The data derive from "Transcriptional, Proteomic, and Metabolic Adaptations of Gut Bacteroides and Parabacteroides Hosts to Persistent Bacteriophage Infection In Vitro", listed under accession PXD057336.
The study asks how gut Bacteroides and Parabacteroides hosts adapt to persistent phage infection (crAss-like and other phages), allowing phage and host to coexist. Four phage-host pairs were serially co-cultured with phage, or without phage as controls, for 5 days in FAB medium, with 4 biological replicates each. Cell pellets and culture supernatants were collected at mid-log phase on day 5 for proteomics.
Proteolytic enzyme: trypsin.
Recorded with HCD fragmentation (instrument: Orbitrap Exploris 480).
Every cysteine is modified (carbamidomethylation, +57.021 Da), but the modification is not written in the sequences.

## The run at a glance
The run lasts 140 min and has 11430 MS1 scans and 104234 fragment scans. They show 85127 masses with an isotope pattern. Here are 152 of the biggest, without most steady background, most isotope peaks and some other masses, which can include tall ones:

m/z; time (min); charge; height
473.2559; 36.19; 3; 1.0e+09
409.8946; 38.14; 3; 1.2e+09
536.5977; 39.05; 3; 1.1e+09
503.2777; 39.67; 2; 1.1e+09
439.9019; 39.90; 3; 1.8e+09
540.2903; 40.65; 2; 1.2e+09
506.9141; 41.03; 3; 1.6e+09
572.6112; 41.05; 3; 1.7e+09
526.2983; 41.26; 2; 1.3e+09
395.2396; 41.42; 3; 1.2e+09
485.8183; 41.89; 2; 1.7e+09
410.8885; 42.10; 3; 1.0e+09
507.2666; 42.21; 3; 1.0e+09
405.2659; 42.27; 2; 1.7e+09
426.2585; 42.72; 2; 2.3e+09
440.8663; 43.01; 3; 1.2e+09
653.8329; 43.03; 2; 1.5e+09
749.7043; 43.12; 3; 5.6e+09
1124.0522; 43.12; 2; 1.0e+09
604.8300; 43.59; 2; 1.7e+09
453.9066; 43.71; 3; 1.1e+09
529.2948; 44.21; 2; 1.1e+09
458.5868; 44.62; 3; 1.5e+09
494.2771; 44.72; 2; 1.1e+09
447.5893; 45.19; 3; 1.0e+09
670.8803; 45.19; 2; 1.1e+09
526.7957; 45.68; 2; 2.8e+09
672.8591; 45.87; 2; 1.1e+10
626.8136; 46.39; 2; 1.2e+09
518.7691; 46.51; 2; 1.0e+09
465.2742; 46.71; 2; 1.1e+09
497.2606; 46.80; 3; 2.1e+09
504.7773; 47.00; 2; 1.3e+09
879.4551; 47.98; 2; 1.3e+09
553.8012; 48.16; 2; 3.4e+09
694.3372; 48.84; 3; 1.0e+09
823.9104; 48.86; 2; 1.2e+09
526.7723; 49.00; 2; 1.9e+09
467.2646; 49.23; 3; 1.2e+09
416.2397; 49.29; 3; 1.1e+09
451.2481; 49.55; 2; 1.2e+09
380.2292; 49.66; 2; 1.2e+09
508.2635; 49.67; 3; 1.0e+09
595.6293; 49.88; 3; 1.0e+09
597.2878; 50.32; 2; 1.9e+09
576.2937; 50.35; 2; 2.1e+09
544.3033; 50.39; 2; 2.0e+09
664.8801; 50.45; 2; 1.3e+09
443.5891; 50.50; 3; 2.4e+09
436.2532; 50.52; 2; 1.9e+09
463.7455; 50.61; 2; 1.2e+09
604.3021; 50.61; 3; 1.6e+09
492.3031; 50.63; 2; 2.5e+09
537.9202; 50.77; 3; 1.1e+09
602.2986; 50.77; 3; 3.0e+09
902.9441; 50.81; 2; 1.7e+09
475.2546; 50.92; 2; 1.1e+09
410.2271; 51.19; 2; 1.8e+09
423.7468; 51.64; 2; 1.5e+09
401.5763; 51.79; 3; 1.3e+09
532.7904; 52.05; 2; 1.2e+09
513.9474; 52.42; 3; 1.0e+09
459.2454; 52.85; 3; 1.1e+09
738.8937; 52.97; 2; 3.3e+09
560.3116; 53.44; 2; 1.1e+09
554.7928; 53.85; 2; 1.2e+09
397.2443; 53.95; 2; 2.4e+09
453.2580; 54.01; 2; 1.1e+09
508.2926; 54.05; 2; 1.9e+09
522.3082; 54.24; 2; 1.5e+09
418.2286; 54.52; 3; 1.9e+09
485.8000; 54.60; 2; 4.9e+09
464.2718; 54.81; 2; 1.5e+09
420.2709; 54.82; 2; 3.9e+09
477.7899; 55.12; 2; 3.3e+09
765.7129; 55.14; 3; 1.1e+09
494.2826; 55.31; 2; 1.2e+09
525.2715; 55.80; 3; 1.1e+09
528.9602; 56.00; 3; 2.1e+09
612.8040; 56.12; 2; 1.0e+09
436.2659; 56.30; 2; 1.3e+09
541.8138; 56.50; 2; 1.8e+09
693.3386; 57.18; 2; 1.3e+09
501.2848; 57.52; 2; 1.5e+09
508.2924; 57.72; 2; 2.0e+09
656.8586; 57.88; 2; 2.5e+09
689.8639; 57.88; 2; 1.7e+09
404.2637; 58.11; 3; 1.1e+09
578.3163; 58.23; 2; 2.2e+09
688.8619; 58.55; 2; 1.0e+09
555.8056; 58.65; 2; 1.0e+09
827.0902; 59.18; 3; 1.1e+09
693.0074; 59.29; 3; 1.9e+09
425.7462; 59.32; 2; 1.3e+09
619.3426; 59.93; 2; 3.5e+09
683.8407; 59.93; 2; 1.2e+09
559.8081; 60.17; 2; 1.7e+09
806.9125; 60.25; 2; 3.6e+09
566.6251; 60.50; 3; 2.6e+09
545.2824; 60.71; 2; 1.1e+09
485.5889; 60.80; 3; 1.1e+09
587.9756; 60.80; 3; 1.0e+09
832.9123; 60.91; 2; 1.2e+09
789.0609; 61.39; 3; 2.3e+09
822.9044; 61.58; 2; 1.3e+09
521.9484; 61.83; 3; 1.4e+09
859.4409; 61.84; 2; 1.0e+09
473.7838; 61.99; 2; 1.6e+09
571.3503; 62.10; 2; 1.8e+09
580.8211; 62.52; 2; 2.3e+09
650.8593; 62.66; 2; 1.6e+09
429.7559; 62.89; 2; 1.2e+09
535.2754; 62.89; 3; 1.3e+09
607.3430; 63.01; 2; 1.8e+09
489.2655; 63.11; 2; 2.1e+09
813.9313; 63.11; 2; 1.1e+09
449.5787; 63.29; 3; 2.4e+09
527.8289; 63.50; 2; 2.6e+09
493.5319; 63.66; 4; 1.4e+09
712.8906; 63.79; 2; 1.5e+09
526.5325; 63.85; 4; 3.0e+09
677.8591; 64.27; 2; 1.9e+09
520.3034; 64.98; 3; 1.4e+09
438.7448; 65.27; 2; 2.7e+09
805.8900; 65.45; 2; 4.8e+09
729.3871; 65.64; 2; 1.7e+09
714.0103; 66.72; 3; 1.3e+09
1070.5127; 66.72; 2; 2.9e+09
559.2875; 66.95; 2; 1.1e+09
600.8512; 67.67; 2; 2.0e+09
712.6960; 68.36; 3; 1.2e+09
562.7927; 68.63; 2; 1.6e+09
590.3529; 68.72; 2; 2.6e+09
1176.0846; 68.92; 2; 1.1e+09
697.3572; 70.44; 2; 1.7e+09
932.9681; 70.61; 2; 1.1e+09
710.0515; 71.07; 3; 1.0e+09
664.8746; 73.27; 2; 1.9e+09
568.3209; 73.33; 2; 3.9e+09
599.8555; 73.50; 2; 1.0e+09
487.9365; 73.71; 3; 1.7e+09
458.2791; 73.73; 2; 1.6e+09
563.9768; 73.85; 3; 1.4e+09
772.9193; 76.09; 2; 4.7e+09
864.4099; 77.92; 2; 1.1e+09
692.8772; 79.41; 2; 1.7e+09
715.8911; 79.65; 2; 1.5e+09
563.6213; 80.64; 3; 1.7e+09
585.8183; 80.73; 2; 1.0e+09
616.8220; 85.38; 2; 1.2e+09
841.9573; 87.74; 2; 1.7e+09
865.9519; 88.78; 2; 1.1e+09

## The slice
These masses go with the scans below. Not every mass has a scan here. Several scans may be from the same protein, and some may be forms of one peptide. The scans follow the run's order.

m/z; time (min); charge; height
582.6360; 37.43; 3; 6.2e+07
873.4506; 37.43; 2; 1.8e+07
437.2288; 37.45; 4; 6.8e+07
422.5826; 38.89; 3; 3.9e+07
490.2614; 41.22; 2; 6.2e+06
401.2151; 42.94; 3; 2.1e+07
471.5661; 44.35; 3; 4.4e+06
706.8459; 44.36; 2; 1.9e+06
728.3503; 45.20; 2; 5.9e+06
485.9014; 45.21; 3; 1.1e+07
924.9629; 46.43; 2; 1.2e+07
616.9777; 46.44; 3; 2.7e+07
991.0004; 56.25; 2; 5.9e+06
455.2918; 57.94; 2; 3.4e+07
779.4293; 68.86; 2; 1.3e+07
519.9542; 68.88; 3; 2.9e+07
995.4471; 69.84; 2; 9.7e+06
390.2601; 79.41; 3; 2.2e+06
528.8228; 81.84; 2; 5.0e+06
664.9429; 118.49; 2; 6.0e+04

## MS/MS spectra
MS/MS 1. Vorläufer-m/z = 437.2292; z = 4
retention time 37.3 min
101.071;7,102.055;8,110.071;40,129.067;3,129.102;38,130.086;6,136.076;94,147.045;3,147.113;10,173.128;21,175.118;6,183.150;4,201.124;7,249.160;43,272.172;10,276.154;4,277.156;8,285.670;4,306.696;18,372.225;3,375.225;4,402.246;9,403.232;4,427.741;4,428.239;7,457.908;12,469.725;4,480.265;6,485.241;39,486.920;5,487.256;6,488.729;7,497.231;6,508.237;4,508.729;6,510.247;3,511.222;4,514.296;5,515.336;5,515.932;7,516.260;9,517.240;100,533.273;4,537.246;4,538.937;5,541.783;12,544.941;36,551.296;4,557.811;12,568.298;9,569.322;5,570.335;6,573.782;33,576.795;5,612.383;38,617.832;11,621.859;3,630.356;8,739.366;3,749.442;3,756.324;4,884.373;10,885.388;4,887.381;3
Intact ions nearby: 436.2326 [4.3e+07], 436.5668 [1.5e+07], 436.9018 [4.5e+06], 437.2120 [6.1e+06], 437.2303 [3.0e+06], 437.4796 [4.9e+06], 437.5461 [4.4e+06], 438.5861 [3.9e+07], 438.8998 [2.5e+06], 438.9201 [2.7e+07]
Top candidate: LSSSHVEEQHPIVQR - almost certain
What each peak is:
| m/z | ion |
|---|---|
| 175.118 | y1 |
| 402.246 | y3 |
| 515.336 | y4 |
| 612.383 | y5 |
| 306.696 | y5^2 |
| 749.442 | y6 |
| 375.225 | y6^2 |
| 568.298 | y9^2 |
| 617.832 | y10^2 |
| 457.908 | y11^3 |
| 486.920 | y12^3 |
| 515.932 | y13^3 |
| 544.941 | y14^3 |
| 201.124 | b2 |
| 173.128 | a2 |
| 101.071 | immonium Q |
| 102.055 | immonium E |
| 110.071 | immonium H |
| 487.256 | y12^3 isotope |

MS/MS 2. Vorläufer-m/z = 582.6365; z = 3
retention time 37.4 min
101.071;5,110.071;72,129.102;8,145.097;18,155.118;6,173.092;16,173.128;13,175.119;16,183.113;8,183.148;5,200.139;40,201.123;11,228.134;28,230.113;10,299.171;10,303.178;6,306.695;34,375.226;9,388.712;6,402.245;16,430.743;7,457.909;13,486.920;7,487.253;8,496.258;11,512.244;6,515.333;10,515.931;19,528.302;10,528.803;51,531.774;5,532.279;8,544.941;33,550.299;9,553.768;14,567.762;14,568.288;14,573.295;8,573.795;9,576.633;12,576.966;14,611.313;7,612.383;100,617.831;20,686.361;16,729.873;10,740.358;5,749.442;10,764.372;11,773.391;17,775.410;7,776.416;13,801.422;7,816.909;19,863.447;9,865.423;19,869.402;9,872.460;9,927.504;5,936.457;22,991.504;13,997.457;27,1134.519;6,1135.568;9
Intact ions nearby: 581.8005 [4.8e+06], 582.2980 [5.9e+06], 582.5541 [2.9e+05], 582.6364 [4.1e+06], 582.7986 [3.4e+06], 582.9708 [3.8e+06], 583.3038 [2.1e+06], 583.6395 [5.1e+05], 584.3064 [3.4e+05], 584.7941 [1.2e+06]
Same neutral mass as scan 1, in a different charge state and at about the same time. Shared peaks include that scan's y5, y5^2, y6, y6^2, y10^2, y12^3, y13^3 and y14^3.
Top candidate: LSSSHVEEQHPIVQR - almost certain
What each peak is:
| m/z | ion |
|---|---|
| 175.119 | y1 |
| 303.178 | y2 |
| 402.245 | y3 |
| 515.333 | y4 |
| 612.383 | y5 |
| 306.695 | y5^2 |
| 749.442 | y6 |
| 375.226 | y6^2 |
| 617.831 | y10^2 |
| 686.361 | y11^2 |
| 729.873 | y12^2 |
| 486.920 | y12^3 |
| 773.391 | y13^2 |
| 515.931 | y13^3 |
| 816.909 | y14^2 |
| 544.941 | y14^3 |
| 201.123 | b2 |
| 512.244 | b5 |
| 611.313 | b6 |
| 740.358 | b7 |
| 869.402 | b8 |
| 997.457 | b9 |
| 1134.519 | b10 |
| 567.762 | b10^2 |
| 430.743 | y7-NH3^2 |
| 183.113 | b2-H2O |
| 173.128 | a2 |
| 576.633 | parent-H2O^3 |
| 576.966 | parent-NH3^3 |
| 101.071 | immonium Q |
| 110.071 | immonium H |
Looks chimeric with: NLATSQM(ox)VQR [z=2] - b2 228.134, b3 299.171, b5 487.253, y6 764.372, y7 865.423, y8 936.457

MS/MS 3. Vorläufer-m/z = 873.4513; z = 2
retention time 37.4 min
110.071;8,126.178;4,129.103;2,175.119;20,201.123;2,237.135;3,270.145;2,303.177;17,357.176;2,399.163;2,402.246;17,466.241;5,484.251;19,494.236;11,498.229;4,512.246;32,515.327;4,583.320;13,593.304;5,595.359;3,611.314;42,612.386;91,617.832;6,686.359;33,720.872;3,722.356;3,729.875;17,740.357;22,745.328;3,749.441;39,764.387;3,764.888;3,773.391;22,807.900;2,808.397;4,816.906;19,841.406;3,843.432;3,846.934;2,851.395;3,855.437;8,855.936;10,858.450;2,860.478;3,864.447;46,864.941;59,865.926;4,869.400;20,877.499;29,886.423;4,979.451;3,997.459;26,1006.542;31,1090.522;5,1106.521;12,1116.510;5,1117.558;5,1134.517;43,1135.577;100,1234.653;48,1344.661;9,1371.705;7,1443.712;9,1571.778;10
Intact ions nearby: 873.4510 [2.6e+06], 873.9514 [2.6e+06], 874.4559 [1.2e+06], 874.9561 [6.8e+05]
Same neutral mass as scan 1, in a different charge state and at about the same time. Recurring here: scan 1's b2, y1, y3, y4, y5, y6 and y10^2.
Top candidate: LSSSHVEEQHPIVQR - almost certain
What each peak is:
| m/z | ion |
|---|---|
| 175.119 | y1 |
| 303.177 | y2 |
| 402.246 | y3 |
| 515.327 | y4 |
| 612.386 | y5 |
| 749.441 | y6 |
| 877.499 | y7 |
| 1006.542 | y8 |
| 1135.577 | y9 |
| 1234.653 | y10 |
| 617.832 | y10^2 |
| 1371.705 | y11 |
| 686.359 | y11^2 |
| 729.875 | y12^2 |
| 773.391 | y13^2 |
| 816.906 | y14^2 |
| 201.123 | b2 |
| 512.246 | b5 |
| 611.314 | b6 |
| 740.357 | b7 |
| 869.400 | b8 |
| 997.459 | b9 |
| 1134.517 | b10 |
| 1344.661 | b12 |
| 1443.712 | b13 |
| 1571.778 | b14 |
| 595.359 | y5-NH3 |
| 860.478 | y7-NH3 |
| 720.872 | y12-H2O^2 |
| 764.387 | y13-H2O^2 |
| 807.900 | y14-H2O^2 |
| 808.397 | y14-NH3^2 |
| 270.145 | b3-H2O |
| 357.176 | b4-H2O |
| 494.236 | b5-H2O |
| 593.304 | b6-H2O |
| 851.395 | b8-H2O |
| 979.451 | b9-H2O |
| 1116.510 | b10-H2O |
| 484.251 | a5 |
| 583.320 | a6 |
| 841.406 | a8 |
| 1106.521 | a10 |
| 864.447 | parent-H2O^2 |
| 864.941 | parent-NH3^2 |
| 237.135 | internal HV |
| 399.163 | internal SSSH |
| 110.071 | immonium H |
| 764.888 | y13-H2O^2 isotope |

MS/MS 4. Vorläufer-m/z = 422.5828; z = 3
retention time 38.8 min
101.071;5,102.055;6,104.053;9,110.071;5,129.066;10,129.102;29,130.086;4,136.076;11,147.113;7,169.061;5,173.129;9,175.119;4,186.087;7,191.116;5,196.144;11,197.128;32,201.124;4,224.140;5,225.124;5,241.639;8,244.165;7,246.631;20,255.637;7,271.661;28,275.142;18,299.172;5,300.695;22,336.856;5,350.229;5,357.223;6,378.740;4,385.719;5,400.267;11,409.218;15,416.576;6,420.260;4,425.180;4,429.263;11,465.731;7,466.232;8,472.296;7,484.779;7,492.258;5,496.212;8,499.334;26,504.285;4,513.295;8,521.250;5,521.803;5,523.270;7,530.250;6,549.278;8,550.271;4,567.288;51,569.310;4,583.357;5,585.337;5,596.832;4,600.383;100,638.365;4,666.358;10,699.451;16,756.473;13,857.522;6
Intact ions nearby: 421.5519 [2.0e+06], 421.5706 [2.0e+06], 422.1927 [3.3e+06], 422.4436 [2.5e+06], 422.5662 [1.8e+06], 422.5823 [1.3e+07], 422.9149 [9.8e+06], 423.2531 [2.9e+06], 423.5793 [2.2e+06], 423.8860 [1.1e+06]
Top candidate: LKDKTLGEHPK - highly likely
What each peak is:
| m/z | ion |
|---|---|
| 147.113 | y1 |
| 244.165 | y2 |
| 191.116 | y3^2 |
| 255.637 | y4^2 |
| 567.288 | y5 |
| 699.451 | b6 |
| 350.229 | b6^2 |
| 756.473 | b7 |
| 378.740 | b7^2 |
| 129.102 | y1-H2O |
| 130.086 | y1-NH3 |
| 492.258 | y4-H2O |
| 246.631 | y4-H2O^2 |
| 549.278 | y5-H2O |
| 550.271 | y5-NH3 |
| 275.142 | y5-H2O^2 |
| 416.576 | parent-H2O^3 |
| 102.055 | immonium E |
| 110.071 | immonium H |

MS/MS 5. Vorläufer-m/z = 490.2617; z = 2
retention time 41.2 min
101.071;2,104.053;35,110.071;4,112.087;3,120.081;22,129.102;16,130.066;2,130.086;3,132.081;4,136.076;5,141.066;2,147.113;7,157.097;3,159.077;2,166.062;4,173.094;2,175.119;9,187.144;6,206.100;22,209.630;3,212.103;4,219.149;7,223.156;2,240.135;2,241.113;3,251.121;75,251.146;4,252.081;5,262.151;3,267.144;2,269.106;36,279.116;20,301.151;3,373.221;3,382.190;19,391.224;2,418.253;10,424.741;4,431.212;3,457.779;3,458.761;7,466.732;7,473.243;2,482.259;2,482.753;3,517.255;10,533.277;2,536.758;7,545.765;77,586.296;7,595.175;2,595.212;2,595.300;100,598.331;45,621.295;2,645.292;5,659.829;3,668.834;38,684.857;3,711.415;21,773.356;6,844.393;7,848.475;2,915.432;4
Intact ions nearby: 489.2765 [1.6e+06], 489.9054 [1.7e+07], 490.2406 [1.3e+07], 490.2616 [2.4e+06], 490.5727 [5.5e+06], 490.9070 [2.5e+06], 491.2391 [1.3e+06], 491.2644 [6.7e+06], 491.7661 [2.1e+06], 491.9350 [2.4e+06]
Top candidate: MHLPQPTR - almost certain
What each peak is:
| m/z | ion |
|---|---|
| 175.119 | y1 |
| 373.221 | y3 |
| 598.331 | y5 |
| 711.415 | y6 |
| 848.475 | y7 |
| 424.741 | y7^2 |
| 269.106 | b2 |
| 382.190 | b3 |
| 241.113 | a2 |
| 101.071 | immonium Q |
| 104.053 | immonium M |
| 110.071 | immonium H |
| 112.087 | immonium R-NH3 |

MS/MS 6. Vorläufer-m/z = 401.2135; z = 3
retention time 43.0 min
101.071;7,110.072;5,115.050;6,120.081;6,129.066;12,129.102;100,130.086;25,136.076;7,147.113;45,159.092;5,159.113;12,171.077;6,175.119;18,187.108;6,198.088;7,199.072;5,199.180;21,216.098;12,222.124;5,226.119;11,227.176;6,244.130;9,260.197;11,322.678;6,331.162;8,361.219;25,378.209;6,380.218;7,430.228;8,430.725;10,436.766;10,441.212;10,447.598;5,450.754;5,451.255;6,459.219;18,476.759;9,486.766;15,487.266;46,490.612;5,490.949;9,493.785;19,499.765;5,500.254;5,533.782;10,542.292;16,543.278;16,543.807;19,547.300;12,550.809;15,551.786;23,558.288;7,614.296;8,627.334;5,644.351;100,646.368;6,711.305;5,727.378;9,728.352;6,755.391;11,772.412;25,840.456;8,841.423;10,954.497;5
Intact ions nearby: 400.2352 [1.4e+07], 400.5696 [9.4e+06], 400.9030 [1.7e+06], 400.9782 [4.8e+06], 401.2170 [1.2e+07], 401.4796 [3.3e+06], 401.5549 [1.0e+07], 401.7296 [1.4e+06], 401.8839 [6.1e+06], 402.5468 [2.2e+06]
Top candidate: VSDKQPWSVR - highly likely
What each peak is:
| m/z | ion |
|---|---|
| 175.119 | y1 |
| 361.219 | y3 |
| 547.300 | y4 |
| 644.351 | y5 |
| 322.678 | y5^2 |
| 772.412 | y6 |
| 450.754 | y7^2 |
| 551.786 | y9^2 |
| 187.108 | b2 |
| 430.228 | b4 |
| 558.288 | b5 |
| 841.423 | b7 |
| 627.334 | y5-NH3 |
| 755.391 | y6-NH3 |
| 499.765 | y8-NH3^2 |
| 543.278 | y9-NH3^2 |
| 159.113 | a2 |
| 331.162 | internal SDK |
| 459.219 | internal SDKQ |
| 101.071 | immonium Q |
| 159.092 | immonium W |

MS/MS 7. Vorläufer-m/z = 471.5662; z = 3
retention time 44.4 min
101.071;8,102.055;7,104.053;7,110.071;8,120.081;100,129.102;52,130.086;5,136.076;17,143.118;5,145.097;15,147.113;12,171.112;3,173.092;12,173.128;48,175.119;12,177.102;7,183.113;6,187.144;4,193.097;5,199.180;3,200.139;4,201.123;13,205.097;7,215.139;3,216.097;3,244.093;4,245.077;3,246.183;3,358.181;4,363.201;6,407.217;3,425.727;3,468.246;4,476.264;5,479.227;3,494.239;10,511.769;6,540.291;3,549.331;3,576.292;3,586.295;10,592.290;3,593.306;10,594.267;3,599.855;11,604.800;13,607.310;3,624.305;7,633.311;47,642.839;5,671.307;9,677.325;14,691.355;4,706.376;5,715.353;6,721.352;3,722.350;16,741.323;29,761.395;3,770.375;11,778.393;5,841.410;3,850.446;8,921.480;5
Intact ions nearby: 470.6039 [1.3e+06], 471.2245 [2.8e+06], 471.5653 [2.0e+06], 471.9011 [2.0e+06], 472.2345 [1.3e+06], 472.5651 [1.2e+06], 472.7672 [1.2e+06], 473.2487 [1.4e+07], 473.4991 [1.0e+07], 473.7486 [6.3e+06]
Top candidate: FGGETAKEVMTSR - almost certain
What each peak is:
| m/z | ion |
|---|---|
| 175.119 | y1 |
| 363.201 | y3 |
| 494.239 | y4 |
| 593.306 | y5 |
| 722.350 | y6 |
| 850.446 | y7 |
| 425.727 | y7^2 |
| 921.480 | y8 |
| 511.769 | y9^2 |
| 576.292 | y10^2 |
| 604.800 | y11^2 |
| 633.311 | y12^2 |
| 205.097 | b2 |
| 624.305 | y12-H2O^2 |
| 177.102 | a2 |
| 145.097 | internal TA-CO |
| 173.092 | internal TA |
| 200.139 | internal AK |
| 244.093 | internal GGE |
| 102.055 | immonium E |
| 104.053 | immonium M |
| 120.081 | immonium F |

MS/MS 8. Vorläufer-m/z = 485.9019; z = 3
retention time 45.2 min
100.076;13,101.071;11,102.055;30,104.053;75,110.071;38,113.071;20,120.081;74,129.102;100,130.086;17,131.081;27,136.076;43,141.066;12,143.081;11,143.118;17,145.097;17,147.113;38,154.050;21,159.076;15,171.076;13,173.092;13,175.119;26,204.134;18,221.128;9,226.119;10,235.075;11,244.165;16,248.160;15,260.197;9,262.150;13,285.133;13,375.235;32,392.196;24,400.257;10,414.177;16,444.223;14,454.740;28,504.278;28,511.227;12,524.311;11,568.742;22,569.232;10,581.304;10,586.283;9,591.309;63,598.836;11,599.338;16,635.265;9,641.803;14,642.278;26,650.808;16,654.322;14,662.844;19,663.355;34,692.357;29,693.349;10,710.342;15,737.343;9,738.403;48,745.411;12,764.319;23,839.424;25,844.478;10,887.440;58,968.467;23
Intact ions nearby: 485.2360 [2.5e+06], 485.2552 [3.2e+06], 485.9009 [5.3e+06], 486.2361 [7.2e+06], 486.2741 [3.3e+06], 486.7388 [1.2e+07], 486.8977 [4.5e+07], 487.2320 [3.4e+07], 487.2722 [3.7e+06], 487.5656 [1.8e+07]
Top candidate: MNNKEFTSELSR - almost certain
What each peak is:
| m/z | ion |
|---|---|
| 175.119 | y1 |
| 262.150 | y2 |
| 375.235 | y3 |
| 504.278 | y4 |
| 591.309 | y5 |
| 692.357 | y6 |
| 839.424 | y7 |
| 968.467 | y8 |
| 102.055 | immonium E |
| 104.053 | immonium M |
| 120.081 | immonium F |

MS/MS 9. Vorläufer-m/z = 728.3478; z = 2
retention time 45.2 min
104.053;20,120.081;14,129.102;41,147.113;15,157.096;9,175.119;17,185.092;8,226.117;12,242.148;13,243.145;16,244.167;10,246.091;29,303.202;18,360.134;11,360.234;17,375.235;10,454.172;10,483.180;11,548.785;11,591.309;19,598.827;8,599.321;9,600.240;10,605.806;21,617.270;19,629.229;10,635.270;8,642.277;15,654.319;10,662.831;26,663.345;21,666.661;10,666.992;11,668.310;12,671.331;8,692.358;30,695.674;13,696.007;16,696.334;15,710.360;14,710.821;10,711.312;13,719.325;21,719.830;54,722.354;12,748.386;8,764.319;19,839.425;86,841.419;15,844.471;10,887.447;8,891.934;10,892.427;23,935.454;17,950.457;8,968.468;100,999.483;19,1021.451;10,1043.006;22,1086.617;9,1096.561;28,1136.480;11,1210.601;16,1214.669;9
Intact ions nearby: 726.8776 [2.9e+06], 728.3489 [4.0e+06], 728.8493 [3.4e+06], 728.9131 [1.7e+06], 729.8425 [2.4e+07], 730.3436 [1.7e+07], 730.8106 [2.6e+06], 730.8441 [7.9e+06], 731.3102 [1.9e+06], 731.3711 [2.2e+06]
The same neutral mass as scan 8, at another charge and at about the same time. The peaks in common include that scan's y1, y3, y5, y6, y7 and y8.
Top candidate: MNNKEFTSELSR - almost certain
What each peak is:
| m/z | ion |
|---|---|
| 175.119 | y1 |
| 375.235 | y3 |
| 591.309 | y5 |
| 692.358 | y6 |
| 839.425 | y7 |
| 968.468 | y8 |
| 1096.561 | y9 |
| 548.785 | y9^2 |
| 1210.601 | y10 |
| 605.806 | y10^2 |
| 662.831 | y11^2 |
| 246.091 | b2 |
| 360.134 | b3 |
| 617.270 | b5 |
| 950.457 | y8-H2O |
| 654.319 | y11-NH3^2 |
| 600.240 | b5-NH3 |
| 719.830 | parent-NH3^2 |
| 243.145 | internal NK |
| 104.053 | immonium M |
| 120.081 | immonium F |

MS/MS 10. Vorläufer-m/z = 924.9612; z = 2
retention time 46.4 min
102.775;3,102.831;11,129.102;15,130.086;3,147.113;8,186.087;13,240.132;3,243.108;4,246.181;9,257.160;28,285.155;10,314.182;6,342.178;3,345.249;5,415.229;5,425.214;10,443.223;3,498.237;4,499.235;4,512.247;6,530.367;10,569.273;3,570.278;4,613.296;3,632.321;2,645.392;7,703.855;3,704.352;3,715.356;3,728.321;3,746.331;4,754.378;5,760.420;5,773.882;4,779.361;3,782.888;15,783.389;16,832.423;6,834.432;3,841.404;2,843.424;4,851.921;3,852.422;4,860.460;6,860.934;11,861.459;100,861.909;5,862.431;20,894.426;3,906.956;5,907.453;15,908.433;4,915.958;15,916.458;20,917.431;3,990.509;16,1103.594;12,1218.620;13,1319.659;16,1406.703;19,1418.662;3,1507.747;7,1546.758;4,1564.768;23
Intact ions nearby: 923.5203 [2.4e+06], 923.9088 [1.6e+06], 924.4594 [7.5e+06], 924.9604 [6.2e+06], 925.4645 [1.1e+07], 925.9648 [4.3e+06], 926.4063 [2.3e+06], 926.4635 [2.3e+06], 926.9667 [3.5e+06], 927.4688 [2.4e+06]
Top candidate: GAGVGTSTDLETDDGKVVK - almost certain
What each peak is:
| m/z | ion |
|---|---|
| 147.113 | y1 |
| 246.181 | y2 |
| 345.249 | y3 |
| 530.367 | y5 |
| 645.392 | y6 |
| 760.420 | y7 |
| 861.459 | y8 |
| 990.509 | y9 |
| 1103.594 | y10 |
| 1218.620 | y11 |
| 1319.659 | y12 |
| 1406.703 | y13 |
| 703.855 | y13^2 |
| 1507.747 | y14 |
| 754.378 | y14^2 |
| 1564.768 | y15 |
| 782.888 | y15^2 |
| 832.423 | y16^2 |
| 860.934 | y17^2 |
| 186.087 | b3 |
| 285.155 | b4 |
| 342.178 | b5 |
| 443.223 | b6 |
| 746.331 | b9 |
| 129.102 | y1-H2O |
| 130.086 | y1-NH3 |
| 1546.758 | y15-H2O |
| 773.882 | y15-H2O^2 |
| 852.422 | y17-NH3^2 |
| 425.214 | b6-H2O |
| 512.247 | b7-H2O |
| 613.296 | b8-H2O |
| 728.321 | b9-H2O |
| 841.404 | b10-H2O |
| 257.160 | a4 |
| 314.182 | a5 |
| 415.229 | a6 |
| 915.958 | parent-H2O^2 |
| 704.352 | y13^2 isotope |
| 783.389 | y15^2 isotope |
| 916.458 | parent-H2O^2 isotope |

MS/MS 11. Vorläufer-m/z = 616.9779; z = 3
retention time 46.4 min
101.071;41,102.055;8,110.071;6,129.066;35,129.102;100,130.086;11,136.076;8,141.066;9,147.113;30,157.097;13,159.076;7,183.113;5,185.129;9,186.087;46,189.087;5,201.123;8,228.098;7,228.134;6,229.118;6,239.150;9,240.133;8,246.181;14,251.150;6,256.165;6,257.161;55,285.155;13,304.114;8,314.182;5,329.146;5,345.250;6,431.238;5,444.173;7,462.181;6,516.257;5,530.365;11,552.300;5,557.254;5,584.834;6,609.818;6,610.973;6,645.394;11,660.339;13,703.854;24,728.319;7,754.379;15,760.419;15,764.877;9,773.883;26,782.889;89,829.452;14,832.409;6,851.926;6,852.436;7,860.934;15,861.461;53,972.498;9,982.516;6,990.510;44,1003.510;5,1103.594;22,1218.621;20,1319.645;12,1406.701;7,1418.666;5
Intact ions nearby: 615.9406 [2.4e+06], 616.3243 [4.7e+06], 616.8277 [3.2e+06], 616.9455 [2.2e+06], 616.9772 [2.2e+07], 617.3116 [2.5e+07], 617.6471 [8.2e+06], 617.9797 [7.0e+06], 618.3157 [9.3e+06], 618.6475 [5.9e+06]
The same neutral mass as scan 10, at another charge and at about the same time. Recurring here: scan 10's y9, y10, y11, y13, y13^2, y14^2, y15^2 and y17^2.
Top candidate: GAGVGTSTDLETDDGKVVK - almost certain
What each peak is:
| m/z | ion |
|---|---|
| 147.113 | y1 |
| 246.181 | y2 |
| 345.250 | y3 |
| 530.365 | y5 |
| 645.394 | y6 |
| 760.419 | y7 |
| 861.461 | y8 |
| 431.238 | y8^2 |
| 990.510 | y9 |
| 1103.594 | y10 |
| 552.300 | y10^2 |
| 1218.621 | y11 |
| 609.818 | y11^2 |
| 660.339 | y12^2 |
| 1406.701 | y13 |
| 703.854 | y13^2 |
| 754.379 | y14^2 |
| 782.889 | y15^2 |
| 860.934 | y17^2 |
| 129.066 | b2 |
| 186.087 | b3 |
| 285.155 | b4 |
| 129.102 | y1-H2O |
| 130.086 | y1-NH3 |
| 972.498 | y9-H2O |
| 773.883 | y15-H2O^2 |
| 728.319 | b9-H2O |
| 101.071 | a2 |
| 257.161 | a4 |
| 610.973 | parent-H2O^3 |
| 141.066 | internal GT-H2O |
| 157.097 | internal GV |
| 159.076 | internal GT |
| 189.087 | internal TS |
| 201.123 | internal DL-CO |
| 228.134 | internal AGV |
| 229.118 | internal DL |
| 304.114 | internal STD |
| 102.055 | immonium E |

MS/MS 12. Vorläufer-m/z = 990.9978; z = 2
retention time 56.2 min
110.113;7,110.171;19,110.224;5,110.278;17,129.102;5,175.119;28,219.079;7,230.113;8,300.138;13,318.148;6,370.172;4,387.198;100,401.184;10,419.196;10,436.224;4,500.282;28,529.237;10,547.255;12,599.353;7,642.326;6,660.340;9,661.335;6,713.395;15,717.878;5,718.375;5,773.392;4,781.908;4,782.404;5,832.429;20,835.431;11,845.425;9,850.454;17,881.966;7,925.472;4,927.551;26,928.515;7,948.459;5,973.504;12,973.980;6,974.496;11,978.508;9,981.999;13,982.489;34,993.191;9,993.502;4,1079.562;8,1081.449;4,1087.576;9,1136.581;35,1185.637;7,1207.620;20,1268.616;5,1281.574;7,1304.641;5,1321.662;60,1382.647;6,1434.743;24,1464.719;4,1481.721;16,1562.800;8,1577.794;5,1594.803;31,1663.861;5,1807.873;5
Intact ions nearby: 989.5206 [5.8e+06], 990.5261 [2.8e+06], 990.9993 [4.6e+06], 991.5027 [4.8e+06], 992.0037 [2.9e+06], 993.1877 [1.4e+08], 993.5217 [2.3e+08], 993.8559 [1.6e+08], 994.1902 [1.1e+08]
Top candidate: MSVTQINAGTQHNVIPDR - almost certain
What each peak is:
| m/z | ion |
|---|---|
| 175.119 | y1 |
| 387.198 | y3 |
| 500.282 | y4 |
| 599.353 | y5 |
| 713.395 | y6 |
| 850.454 | y7 |
| 978.508 | y8 |
| 1079.562 | y9 |
| 1136.581 | y10 |
| 1207.620 | y11 |
| 1321.662 | y12 |
| 661.335 | y12^2 |
| 1434.743 | y13 |
| 717.878 | y13^2 |
| 1562.800 | y14 |
| 781.908 | y14^2 |
| 1663.861 | y15 |
| 832.429 | y15^2 |
| 881.966 | y16^2 |
| 925.472 | y17^2 |
| 219.079 | b2 |
| 318.148 | b3 |
| 419.196 | b4 |
| 547.255 | b5 |
| 660.340 | b6 |
| 845.425 | b8 |
| 1268.616 | b12 |
| 1382.647 | b13 |
| 1481.721 | b14 |
| 1594.803 | b15 |
| 370.172 | y3-NH3 |
| 1304.641 | y12-NH3 |
| 773.392 | y14-NH3^2 |
| 300.138 | b3-H2O |
| 401.184 | b4-H2O |
| 642.326 | b6-H2O |
| 1577.794 | b15-NH3 |
| 981.999 | parent-H2O^2 |
| 982.489 | parent-NH3^2 |
| 230.113 | internal TQ |
| 718.375 | y13^2 isotope |
| 782.404 | y14^2 isotope |

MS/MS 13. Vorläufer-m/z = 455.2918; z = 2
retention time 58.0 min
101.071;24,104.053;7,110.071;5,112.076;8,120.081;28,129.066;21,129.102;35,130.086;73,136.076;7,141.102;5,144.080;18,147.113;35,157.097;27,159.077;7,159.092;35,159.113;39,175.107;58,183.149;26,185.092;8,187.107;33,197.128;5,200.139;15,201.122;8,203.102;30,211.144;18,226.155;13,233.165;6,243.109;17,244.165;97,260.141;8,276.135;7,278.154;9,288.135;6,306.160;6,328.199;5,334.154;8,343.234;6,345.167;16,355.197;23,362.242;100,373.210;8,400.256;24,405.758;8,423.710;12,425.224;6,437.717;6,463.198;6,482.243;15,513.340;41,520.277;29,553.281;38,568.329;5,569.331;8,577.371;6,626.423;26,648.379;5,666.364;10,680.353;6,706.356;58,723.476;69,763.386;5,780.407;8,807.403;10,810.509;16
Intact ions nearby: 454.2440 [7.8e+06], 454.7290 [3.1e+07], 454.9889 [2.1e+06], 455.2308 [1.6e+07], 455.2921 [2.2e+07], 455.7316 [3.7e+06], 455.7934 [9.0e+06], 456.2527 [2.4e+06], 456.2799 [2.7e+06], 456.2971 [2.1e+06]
Top candidate: VSPLLGPVK - highly likely
What each peak is:
| m/z | ion |
|---|---|
| 147.113 | y1 |
| 343.234 | y3 |
| 400.256 | y4 |
| 513.340 | y5 |
| 626.423 | y6 |
| 723.476 | y7 |
| 362.242 | y7^2 |
| 810.509 | y8 |
| 405.758 | y8^2 |
| 187.107 | b2 |
| 129.102 | y1-H2O |
| 130.086 | y1-NH3 |
| 159.113 | a2 |
| 577.371 | internal PLLGPV |
Looks chimeric with: TTWFEPK [z=2] - b2 203.102, y2 244.165, y3 373.210, y4 520.277, y5 706.356, y6 807.403

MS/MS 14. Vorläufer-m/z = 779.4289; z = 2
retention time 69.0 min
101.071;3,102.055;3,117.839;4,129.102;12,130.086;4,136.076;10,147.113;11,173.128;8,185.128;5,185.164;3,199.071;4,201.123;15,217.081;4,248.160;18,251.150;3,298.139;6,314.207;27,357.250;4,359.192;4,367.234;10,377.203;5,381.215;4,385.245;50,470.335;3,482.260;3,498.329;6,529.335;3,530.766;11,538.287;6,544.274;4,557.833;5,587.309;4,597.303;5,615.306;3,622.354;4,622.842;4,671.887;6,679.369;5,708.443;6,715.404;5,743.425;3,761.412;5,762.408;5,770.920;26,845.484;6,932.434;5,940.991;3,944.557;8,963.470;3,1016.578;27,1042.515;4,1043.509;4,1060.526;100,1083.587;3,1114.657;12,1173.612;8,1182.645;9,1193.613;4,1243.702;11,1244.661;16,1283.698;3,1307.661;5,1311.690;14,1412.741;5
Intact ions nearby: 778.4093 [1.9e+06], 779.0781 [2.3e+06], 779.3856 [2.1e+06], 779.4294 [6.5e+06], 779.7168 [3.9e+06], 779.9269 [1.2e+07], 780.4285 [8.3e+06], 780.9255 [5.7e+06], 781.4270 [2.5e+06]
Top candidate: SLIAIPSISRDEEK - about even; alternatively SLIAIPSLSRDEEK - about even
What each peak is, taking the likeliest candidate:
| m/z | ion |
|---|---|
| 147.113 | y1 |
| 963.470 | y8 |
| 1060.526 | y9 |
| 530.766 | y9^2 |
| 1173.612 | y10 |
| 587.309 | y10^2 |
| 679.369 | y12^2 |
| 201.123 | b2 |
| 314.207 | b3 |
| 385.245 | b4 |
| 498.329 | b5 |
| 129.102 | y1-H2O |
| 130.086 | y1-NH3 |
| 1042.515 | y9-H2O |
| 1043.509 | y9-NH3 |
| 367.234 | b4-H2O |
| 173.128 | a2 |
| 357.250 | a4 |
| 470.335 | a5 |
| 770.920 | parent-NH3^2 |
| 185.128 | internal IA |
| 102.055 | immonium E |
Looks chimeric with: ESVEGLVNRVVETK [z=2] - b2 217.081, y2 248.160, y3 377.203, y7 845.484, y8 944.557, y10 1114.657, b11 1182.645, y11 1243.702, b12 1311.690, b13 1412.741

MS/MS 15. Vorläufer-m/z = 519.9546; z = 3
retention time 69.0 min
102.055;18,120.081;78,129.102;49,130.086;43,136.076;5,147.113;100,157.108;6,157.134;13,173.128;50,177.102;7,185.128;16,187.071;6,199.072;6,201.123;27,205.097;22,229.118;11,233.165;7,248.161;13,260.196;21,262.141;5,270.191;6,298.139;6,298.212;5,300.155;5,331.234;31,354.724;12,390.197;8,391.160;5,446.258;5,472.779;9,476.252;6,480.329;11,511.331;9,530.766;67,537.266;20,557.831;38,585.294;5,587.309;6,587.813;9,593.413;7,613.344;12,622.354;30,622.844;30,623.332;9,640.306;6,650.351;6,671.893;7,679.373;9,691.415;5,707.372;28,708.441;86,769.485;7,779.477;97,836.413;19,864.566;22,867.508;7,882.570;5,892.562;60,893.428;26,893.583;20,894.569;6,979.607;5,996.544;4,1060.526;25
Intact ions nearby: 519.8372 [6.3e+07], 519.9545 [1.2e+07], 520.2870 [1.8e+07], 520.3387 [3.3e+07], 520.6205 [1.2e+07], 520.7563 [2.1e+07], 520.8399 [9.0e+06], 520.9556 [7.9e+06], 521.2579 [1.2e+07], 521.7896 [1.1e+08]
Top candidate: SLIAIPSISRDEEK - about even; alternatively SLIAIPSLSRDEEK - about even
What each peak is, taking the likeliest candidate:
| m/z | ion |
|---|---|
| 147.113 | y1 |
| 1060.526 | y9 |
| 530.766 | y9^2 |
| 587.309 | y10^2 |
| 679.373 | y12^2 |
| 201.123 | b2 |
| 129.102 | y1-H2O |
| 130.086 | y1-NH3 |
| 173.128 | a2 |
| 298.212 | internal LIA |
| 102.055 | immonium E |
| 587.813 | y10^2 isotope |
Looks chimeric with: RLPILDAIK [z=2] - y2 260.196, b2 270.191, y3 331.234, y4 446.258, b4 480.329, b5 593.413, b6 708.441, y7 769.485, b7 779.477, y8 882.570, b8 892.562

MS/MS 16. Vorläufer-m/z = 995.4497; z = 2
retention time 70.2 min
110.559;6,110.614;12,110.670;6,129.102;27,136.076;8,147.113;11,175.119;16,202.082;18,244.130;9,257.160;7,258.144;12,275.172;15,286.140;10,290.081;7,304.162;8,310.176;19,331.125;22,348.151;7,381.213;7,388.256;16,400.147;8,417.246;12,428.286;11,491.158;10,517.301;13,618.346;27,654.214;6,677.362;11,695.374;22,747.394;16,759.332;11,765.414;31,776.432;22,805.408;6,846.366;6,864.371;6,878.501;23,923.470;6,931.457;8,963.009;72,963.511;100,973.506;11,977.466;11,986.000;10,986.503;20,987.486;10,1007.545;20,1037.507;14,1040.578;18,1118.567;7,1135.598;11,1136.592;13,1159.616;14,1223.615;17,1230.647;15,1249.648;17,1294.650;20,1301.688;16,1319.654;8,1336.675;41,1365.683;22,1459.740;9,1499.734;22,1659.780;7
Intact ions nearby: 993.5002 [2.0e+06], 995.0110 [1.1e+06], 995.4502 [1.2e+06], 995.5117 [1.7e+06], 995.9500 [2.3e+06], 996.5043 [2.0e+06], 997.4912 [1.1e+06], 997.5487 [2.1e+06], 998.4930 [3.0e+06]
Top candidate: SNECYSNQELFTEIQK - almost certain
What each peak is:
| m/z | ion |
|---|---|
| 147.113 | y1 |
| 275.172 | y2 |
| 388.256 | y3 |
| 517.301 | y4 |
| 618.346 | y5 |
| 765.414 | y6 |
| 878.501 | y7 |
| 1007.545 | y8 |
| 1135.598 | y9 |
| 1249.648 | y10 |
| 1336.675 | y11 |
| 1499.734 | y12 |
| 1659.780 | y13 |
| 202.082 | b2 |
| 331.125 | b3 |
| 491.158 | b4 |
| 654.214 | b5 |
| 129.102 | y1-H2O |
| 257.160 | y2-H2O |
| 258.144 | y2-NH3 |
| 747.394 | y6-H2O |
| 1118.567 | y9-NH3 |
| 1319.654 | y11-NH3 |
| 136.076 | immonium Y |
| 1136.592 | y9 isotope |

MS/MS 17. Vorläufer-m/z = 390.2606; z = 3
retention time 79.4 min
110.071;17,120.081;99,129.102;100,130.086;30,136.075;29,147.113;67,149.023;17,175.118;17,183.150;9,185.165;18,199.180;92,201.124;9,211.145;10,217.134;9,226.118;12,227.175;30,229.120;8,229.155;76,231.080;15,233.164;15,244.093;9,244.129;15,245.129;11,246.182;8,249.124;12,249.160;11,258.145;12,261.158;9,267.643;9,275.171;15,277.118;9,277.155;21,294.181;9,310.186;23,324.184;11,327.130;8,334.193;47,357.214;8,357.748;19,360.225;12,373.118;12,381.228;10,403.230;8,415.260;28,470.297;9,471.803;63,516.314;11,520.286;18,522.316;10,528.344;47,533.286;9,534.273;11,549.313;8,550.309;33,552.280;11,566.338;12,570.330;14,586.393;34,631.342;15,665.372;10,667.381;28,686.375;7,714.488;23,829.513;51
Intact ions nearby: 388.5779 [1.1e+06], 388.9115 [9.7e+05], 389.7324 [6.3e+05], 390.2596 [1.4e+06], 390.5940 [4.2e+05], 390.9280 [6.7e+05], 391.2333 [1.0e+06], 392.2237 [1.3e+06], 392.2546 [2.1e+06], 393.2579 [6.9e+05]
Top candidate: ILLDKILNVK - almost certain
What each peak is:
| m/z | ion |
|---|---|
| 147.113 | y1 |
| 246.182 | y2 |
| 360.225 | y3 |
| 586.393 | y5 |
| 714.488 | y6 |
| 357.748 | y6^2 |
| 829.513 | y7 |
| 415.260 | y7^2 |
| 471.803 | y8^2 |
| 528.344 | y9^2 |
| 227.175 | b2 |
| 129.102 | y1-H2O |
| 130.086 | y1-NH3 |
| 229.155 | y2-NH3 |
| 199.180 | a2 |
| 201.124 | internal LD-CO |
| 229.120 | internal LD |
| 244.129 | internal DK |
| 357.214 | internal LDK |
| 470.297 | internal LLDK |

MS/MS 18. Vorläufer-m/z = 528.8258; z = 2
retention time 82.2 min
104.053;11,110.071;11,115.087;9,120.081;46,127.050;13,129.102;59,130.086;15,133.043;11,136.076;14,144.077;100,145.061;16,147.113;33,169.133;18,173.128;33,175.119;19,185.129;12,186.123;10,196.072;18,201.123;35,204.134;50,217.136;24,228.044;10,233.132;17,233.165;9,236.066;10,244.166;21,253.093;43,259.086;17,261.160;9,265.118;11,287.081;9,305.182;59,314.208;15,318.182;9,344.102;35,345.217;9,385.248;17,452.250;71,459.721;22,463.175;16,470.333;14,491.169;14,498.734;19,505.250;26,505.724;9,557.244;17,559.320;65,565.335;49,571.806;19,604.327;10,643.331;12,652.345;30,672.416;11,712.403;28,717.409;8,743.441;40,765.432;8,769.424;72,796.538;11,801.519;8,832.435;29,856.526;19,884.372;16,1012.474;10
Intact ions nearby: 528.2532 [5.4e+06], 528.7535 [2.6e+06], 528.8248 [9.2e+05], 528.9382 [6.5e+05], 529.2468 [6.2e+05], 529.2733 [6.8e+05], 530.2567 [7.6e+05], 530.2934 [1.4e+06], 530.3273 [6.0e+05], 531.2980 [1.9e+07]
Top candidate: SLIAIPSISR - about even; alternatively SLIAIPSLSR - about even
What each peak is, taking the likeliest candidate:
| m/z | ion |
|---|---|
| 175.119 | y1 |
| 559.320 | y5 |
| 743.441 | y7 |
| 856.526 | y8 |
| 201.123 | b2 |
| 314.208 | b3 |
| 385.248 | b4 |
| 173.128 | a2 |
Looks chimeric with: GTHFNPVDLVCAVR [z=3] - b5 557.244, y5 604.327, y6 717.409, y7 832.435

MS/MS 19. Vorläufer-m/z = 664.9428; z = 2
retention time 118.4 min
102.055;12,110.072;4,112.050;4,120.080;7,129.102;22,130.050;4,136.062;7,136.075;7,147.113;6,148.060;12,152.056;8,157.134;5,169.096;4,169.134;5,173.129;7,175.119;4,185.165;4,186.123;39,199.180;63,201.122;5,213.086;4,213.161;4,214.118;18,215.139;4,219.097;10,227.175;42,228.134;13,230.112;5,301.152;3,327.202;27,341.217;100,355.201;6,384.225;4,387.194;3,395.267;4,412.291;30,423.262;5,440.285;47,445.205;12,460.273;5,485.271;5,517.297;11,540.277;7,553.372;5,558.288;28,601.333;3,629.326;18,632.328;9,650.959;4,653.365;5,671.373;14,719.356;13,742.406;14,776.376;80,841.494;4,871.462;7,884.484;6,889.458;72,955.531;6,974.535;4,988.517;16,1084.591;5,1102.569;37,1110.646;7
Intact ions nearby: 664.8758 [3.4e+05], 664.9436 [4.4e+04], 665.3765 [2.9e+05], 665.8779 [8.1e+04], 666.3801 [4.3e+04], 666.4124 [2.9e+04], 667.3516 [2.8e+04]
Top candidate: no confident match
Some peaks fit a peptide that may have been co-isolated: IINVLGSDGKLAE [z=2] - y1 148.060, y2 219.097, b2 227.175, b3 341.217, b4 440.285, y4 460.273, y5 517.297, b5 553.372, y6 632.328, y7 719.356, y8 776.376, y9 889.458, y11 1102.569, b11 1110.646

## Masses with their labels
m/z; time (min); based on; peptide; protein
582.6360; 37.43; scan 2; LSSSHVEEQHPIVQR; M20/M25/M40 family metallo-hydrolase (A0AAQ0LQW9)
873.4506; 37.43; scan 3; LSSSHVEEQHPIVQR; M20/M25/M40 family metallo-hydrolase (A0AAQ0LQW9)
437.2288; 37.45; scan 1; LSSSHVEEQHPIVQR; M20/M25/M40 family metallo-hydrolase (A0AAQ0LQW9)
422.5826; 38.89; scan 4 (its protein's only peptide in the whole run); LKDKTLGEHPK; Alpha-glucosidase (A0A174TKC0) (rests on one peptide)
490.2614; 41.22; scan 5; MHLPQPTR; BACON domain-containing protein (A0AAQ0LSH2)
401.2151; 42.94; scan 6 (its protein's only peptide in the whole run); VSDKQPWSVR; Unsaturated rhamnogalacturonyl hydrolase YteR (A0A6N2WBA8) (rests on one peptide)
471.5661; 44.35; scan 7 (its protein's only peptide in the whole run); FGGETAKEVMTSR; gldE (rests on one peptide)
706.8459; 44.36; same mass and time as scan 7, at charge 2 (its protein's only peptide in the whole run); FGGETAKEVMTSR; gldE (rests on one peptide)
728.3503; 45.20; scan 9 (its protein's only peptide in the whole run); MNNKEFTSELSR; HU family DNA-binding protein (A0A414LA55) (rests on one peptide)
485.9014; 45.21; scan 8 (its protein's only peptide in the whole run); MNNKEFTSELSR; HU family DNA-binding protein (A0A414LA55) (rests on one peptide)
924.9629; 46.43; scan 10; GAGVGTSTDLETDDGKVVK; BACON domain-containing protein (A0AAQ0LSH2)
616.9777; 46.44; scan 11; GAGVGTSTDLETDDGKVVK; BACON domain-containing protein (A0AAQ0LSH2)
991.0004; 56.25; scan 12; MSVTQINAGTQHNVIPDR; M20/M25/M40 family metallo-hydrolase (A0AAQ0LQW9)
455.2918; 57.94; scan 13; VSPLLGPVK; M20/M25/M40 family metallo-hydrolase (A0AAQ0LQW9)
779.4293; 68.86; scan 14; SLIAIPSISRDEEK (I or L uncertain); M20/M25/M40 family metallo-hydrolase (A0AAQ0LQW9)
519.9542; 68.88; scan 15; SLIAIPSISRDEEK (I or L uncertain); M20/M25/M40 family metallo-hydrolase (A0AAQ0LQW9)
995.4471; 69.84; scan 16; SNECYSNQELFTEIQK; M20/M25/M40 family metallo-hydrolase (A0AAQ0LQW9)
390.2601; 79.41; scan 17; ILLDKILNVK; BACON domain-containing protein (A0AAQ0LSH2)
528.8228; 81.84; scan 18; SLIAIPSISR (only a guess); M20/M25/M40 family metallo-hydrolase (A0AAQ0LQW9), if the peptide is right
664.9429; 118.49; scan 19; no label; -

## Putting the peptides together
- Scans 1, 2, 3, 12, 13, 14, 15 and 16: 5 peptides of M20/M25/M40 family metallo-hydrolase (DWX27_02430, A0AAQ0LQW9, Bacteroides intestinalis). These scans cover residues 18-31, 216-242, 251-266 and 279-293 of its 358 residues. Scan 18 may belong here too.
- Scans 5, 10, 11 and 17: 3 peptides of BACON domain-containing protein (DWX27_11310, A0AAQ0LSH2, Bacteroides intestinalis). These scans cover residues 174-183, 221-239 and 539-546 of its 574 residues.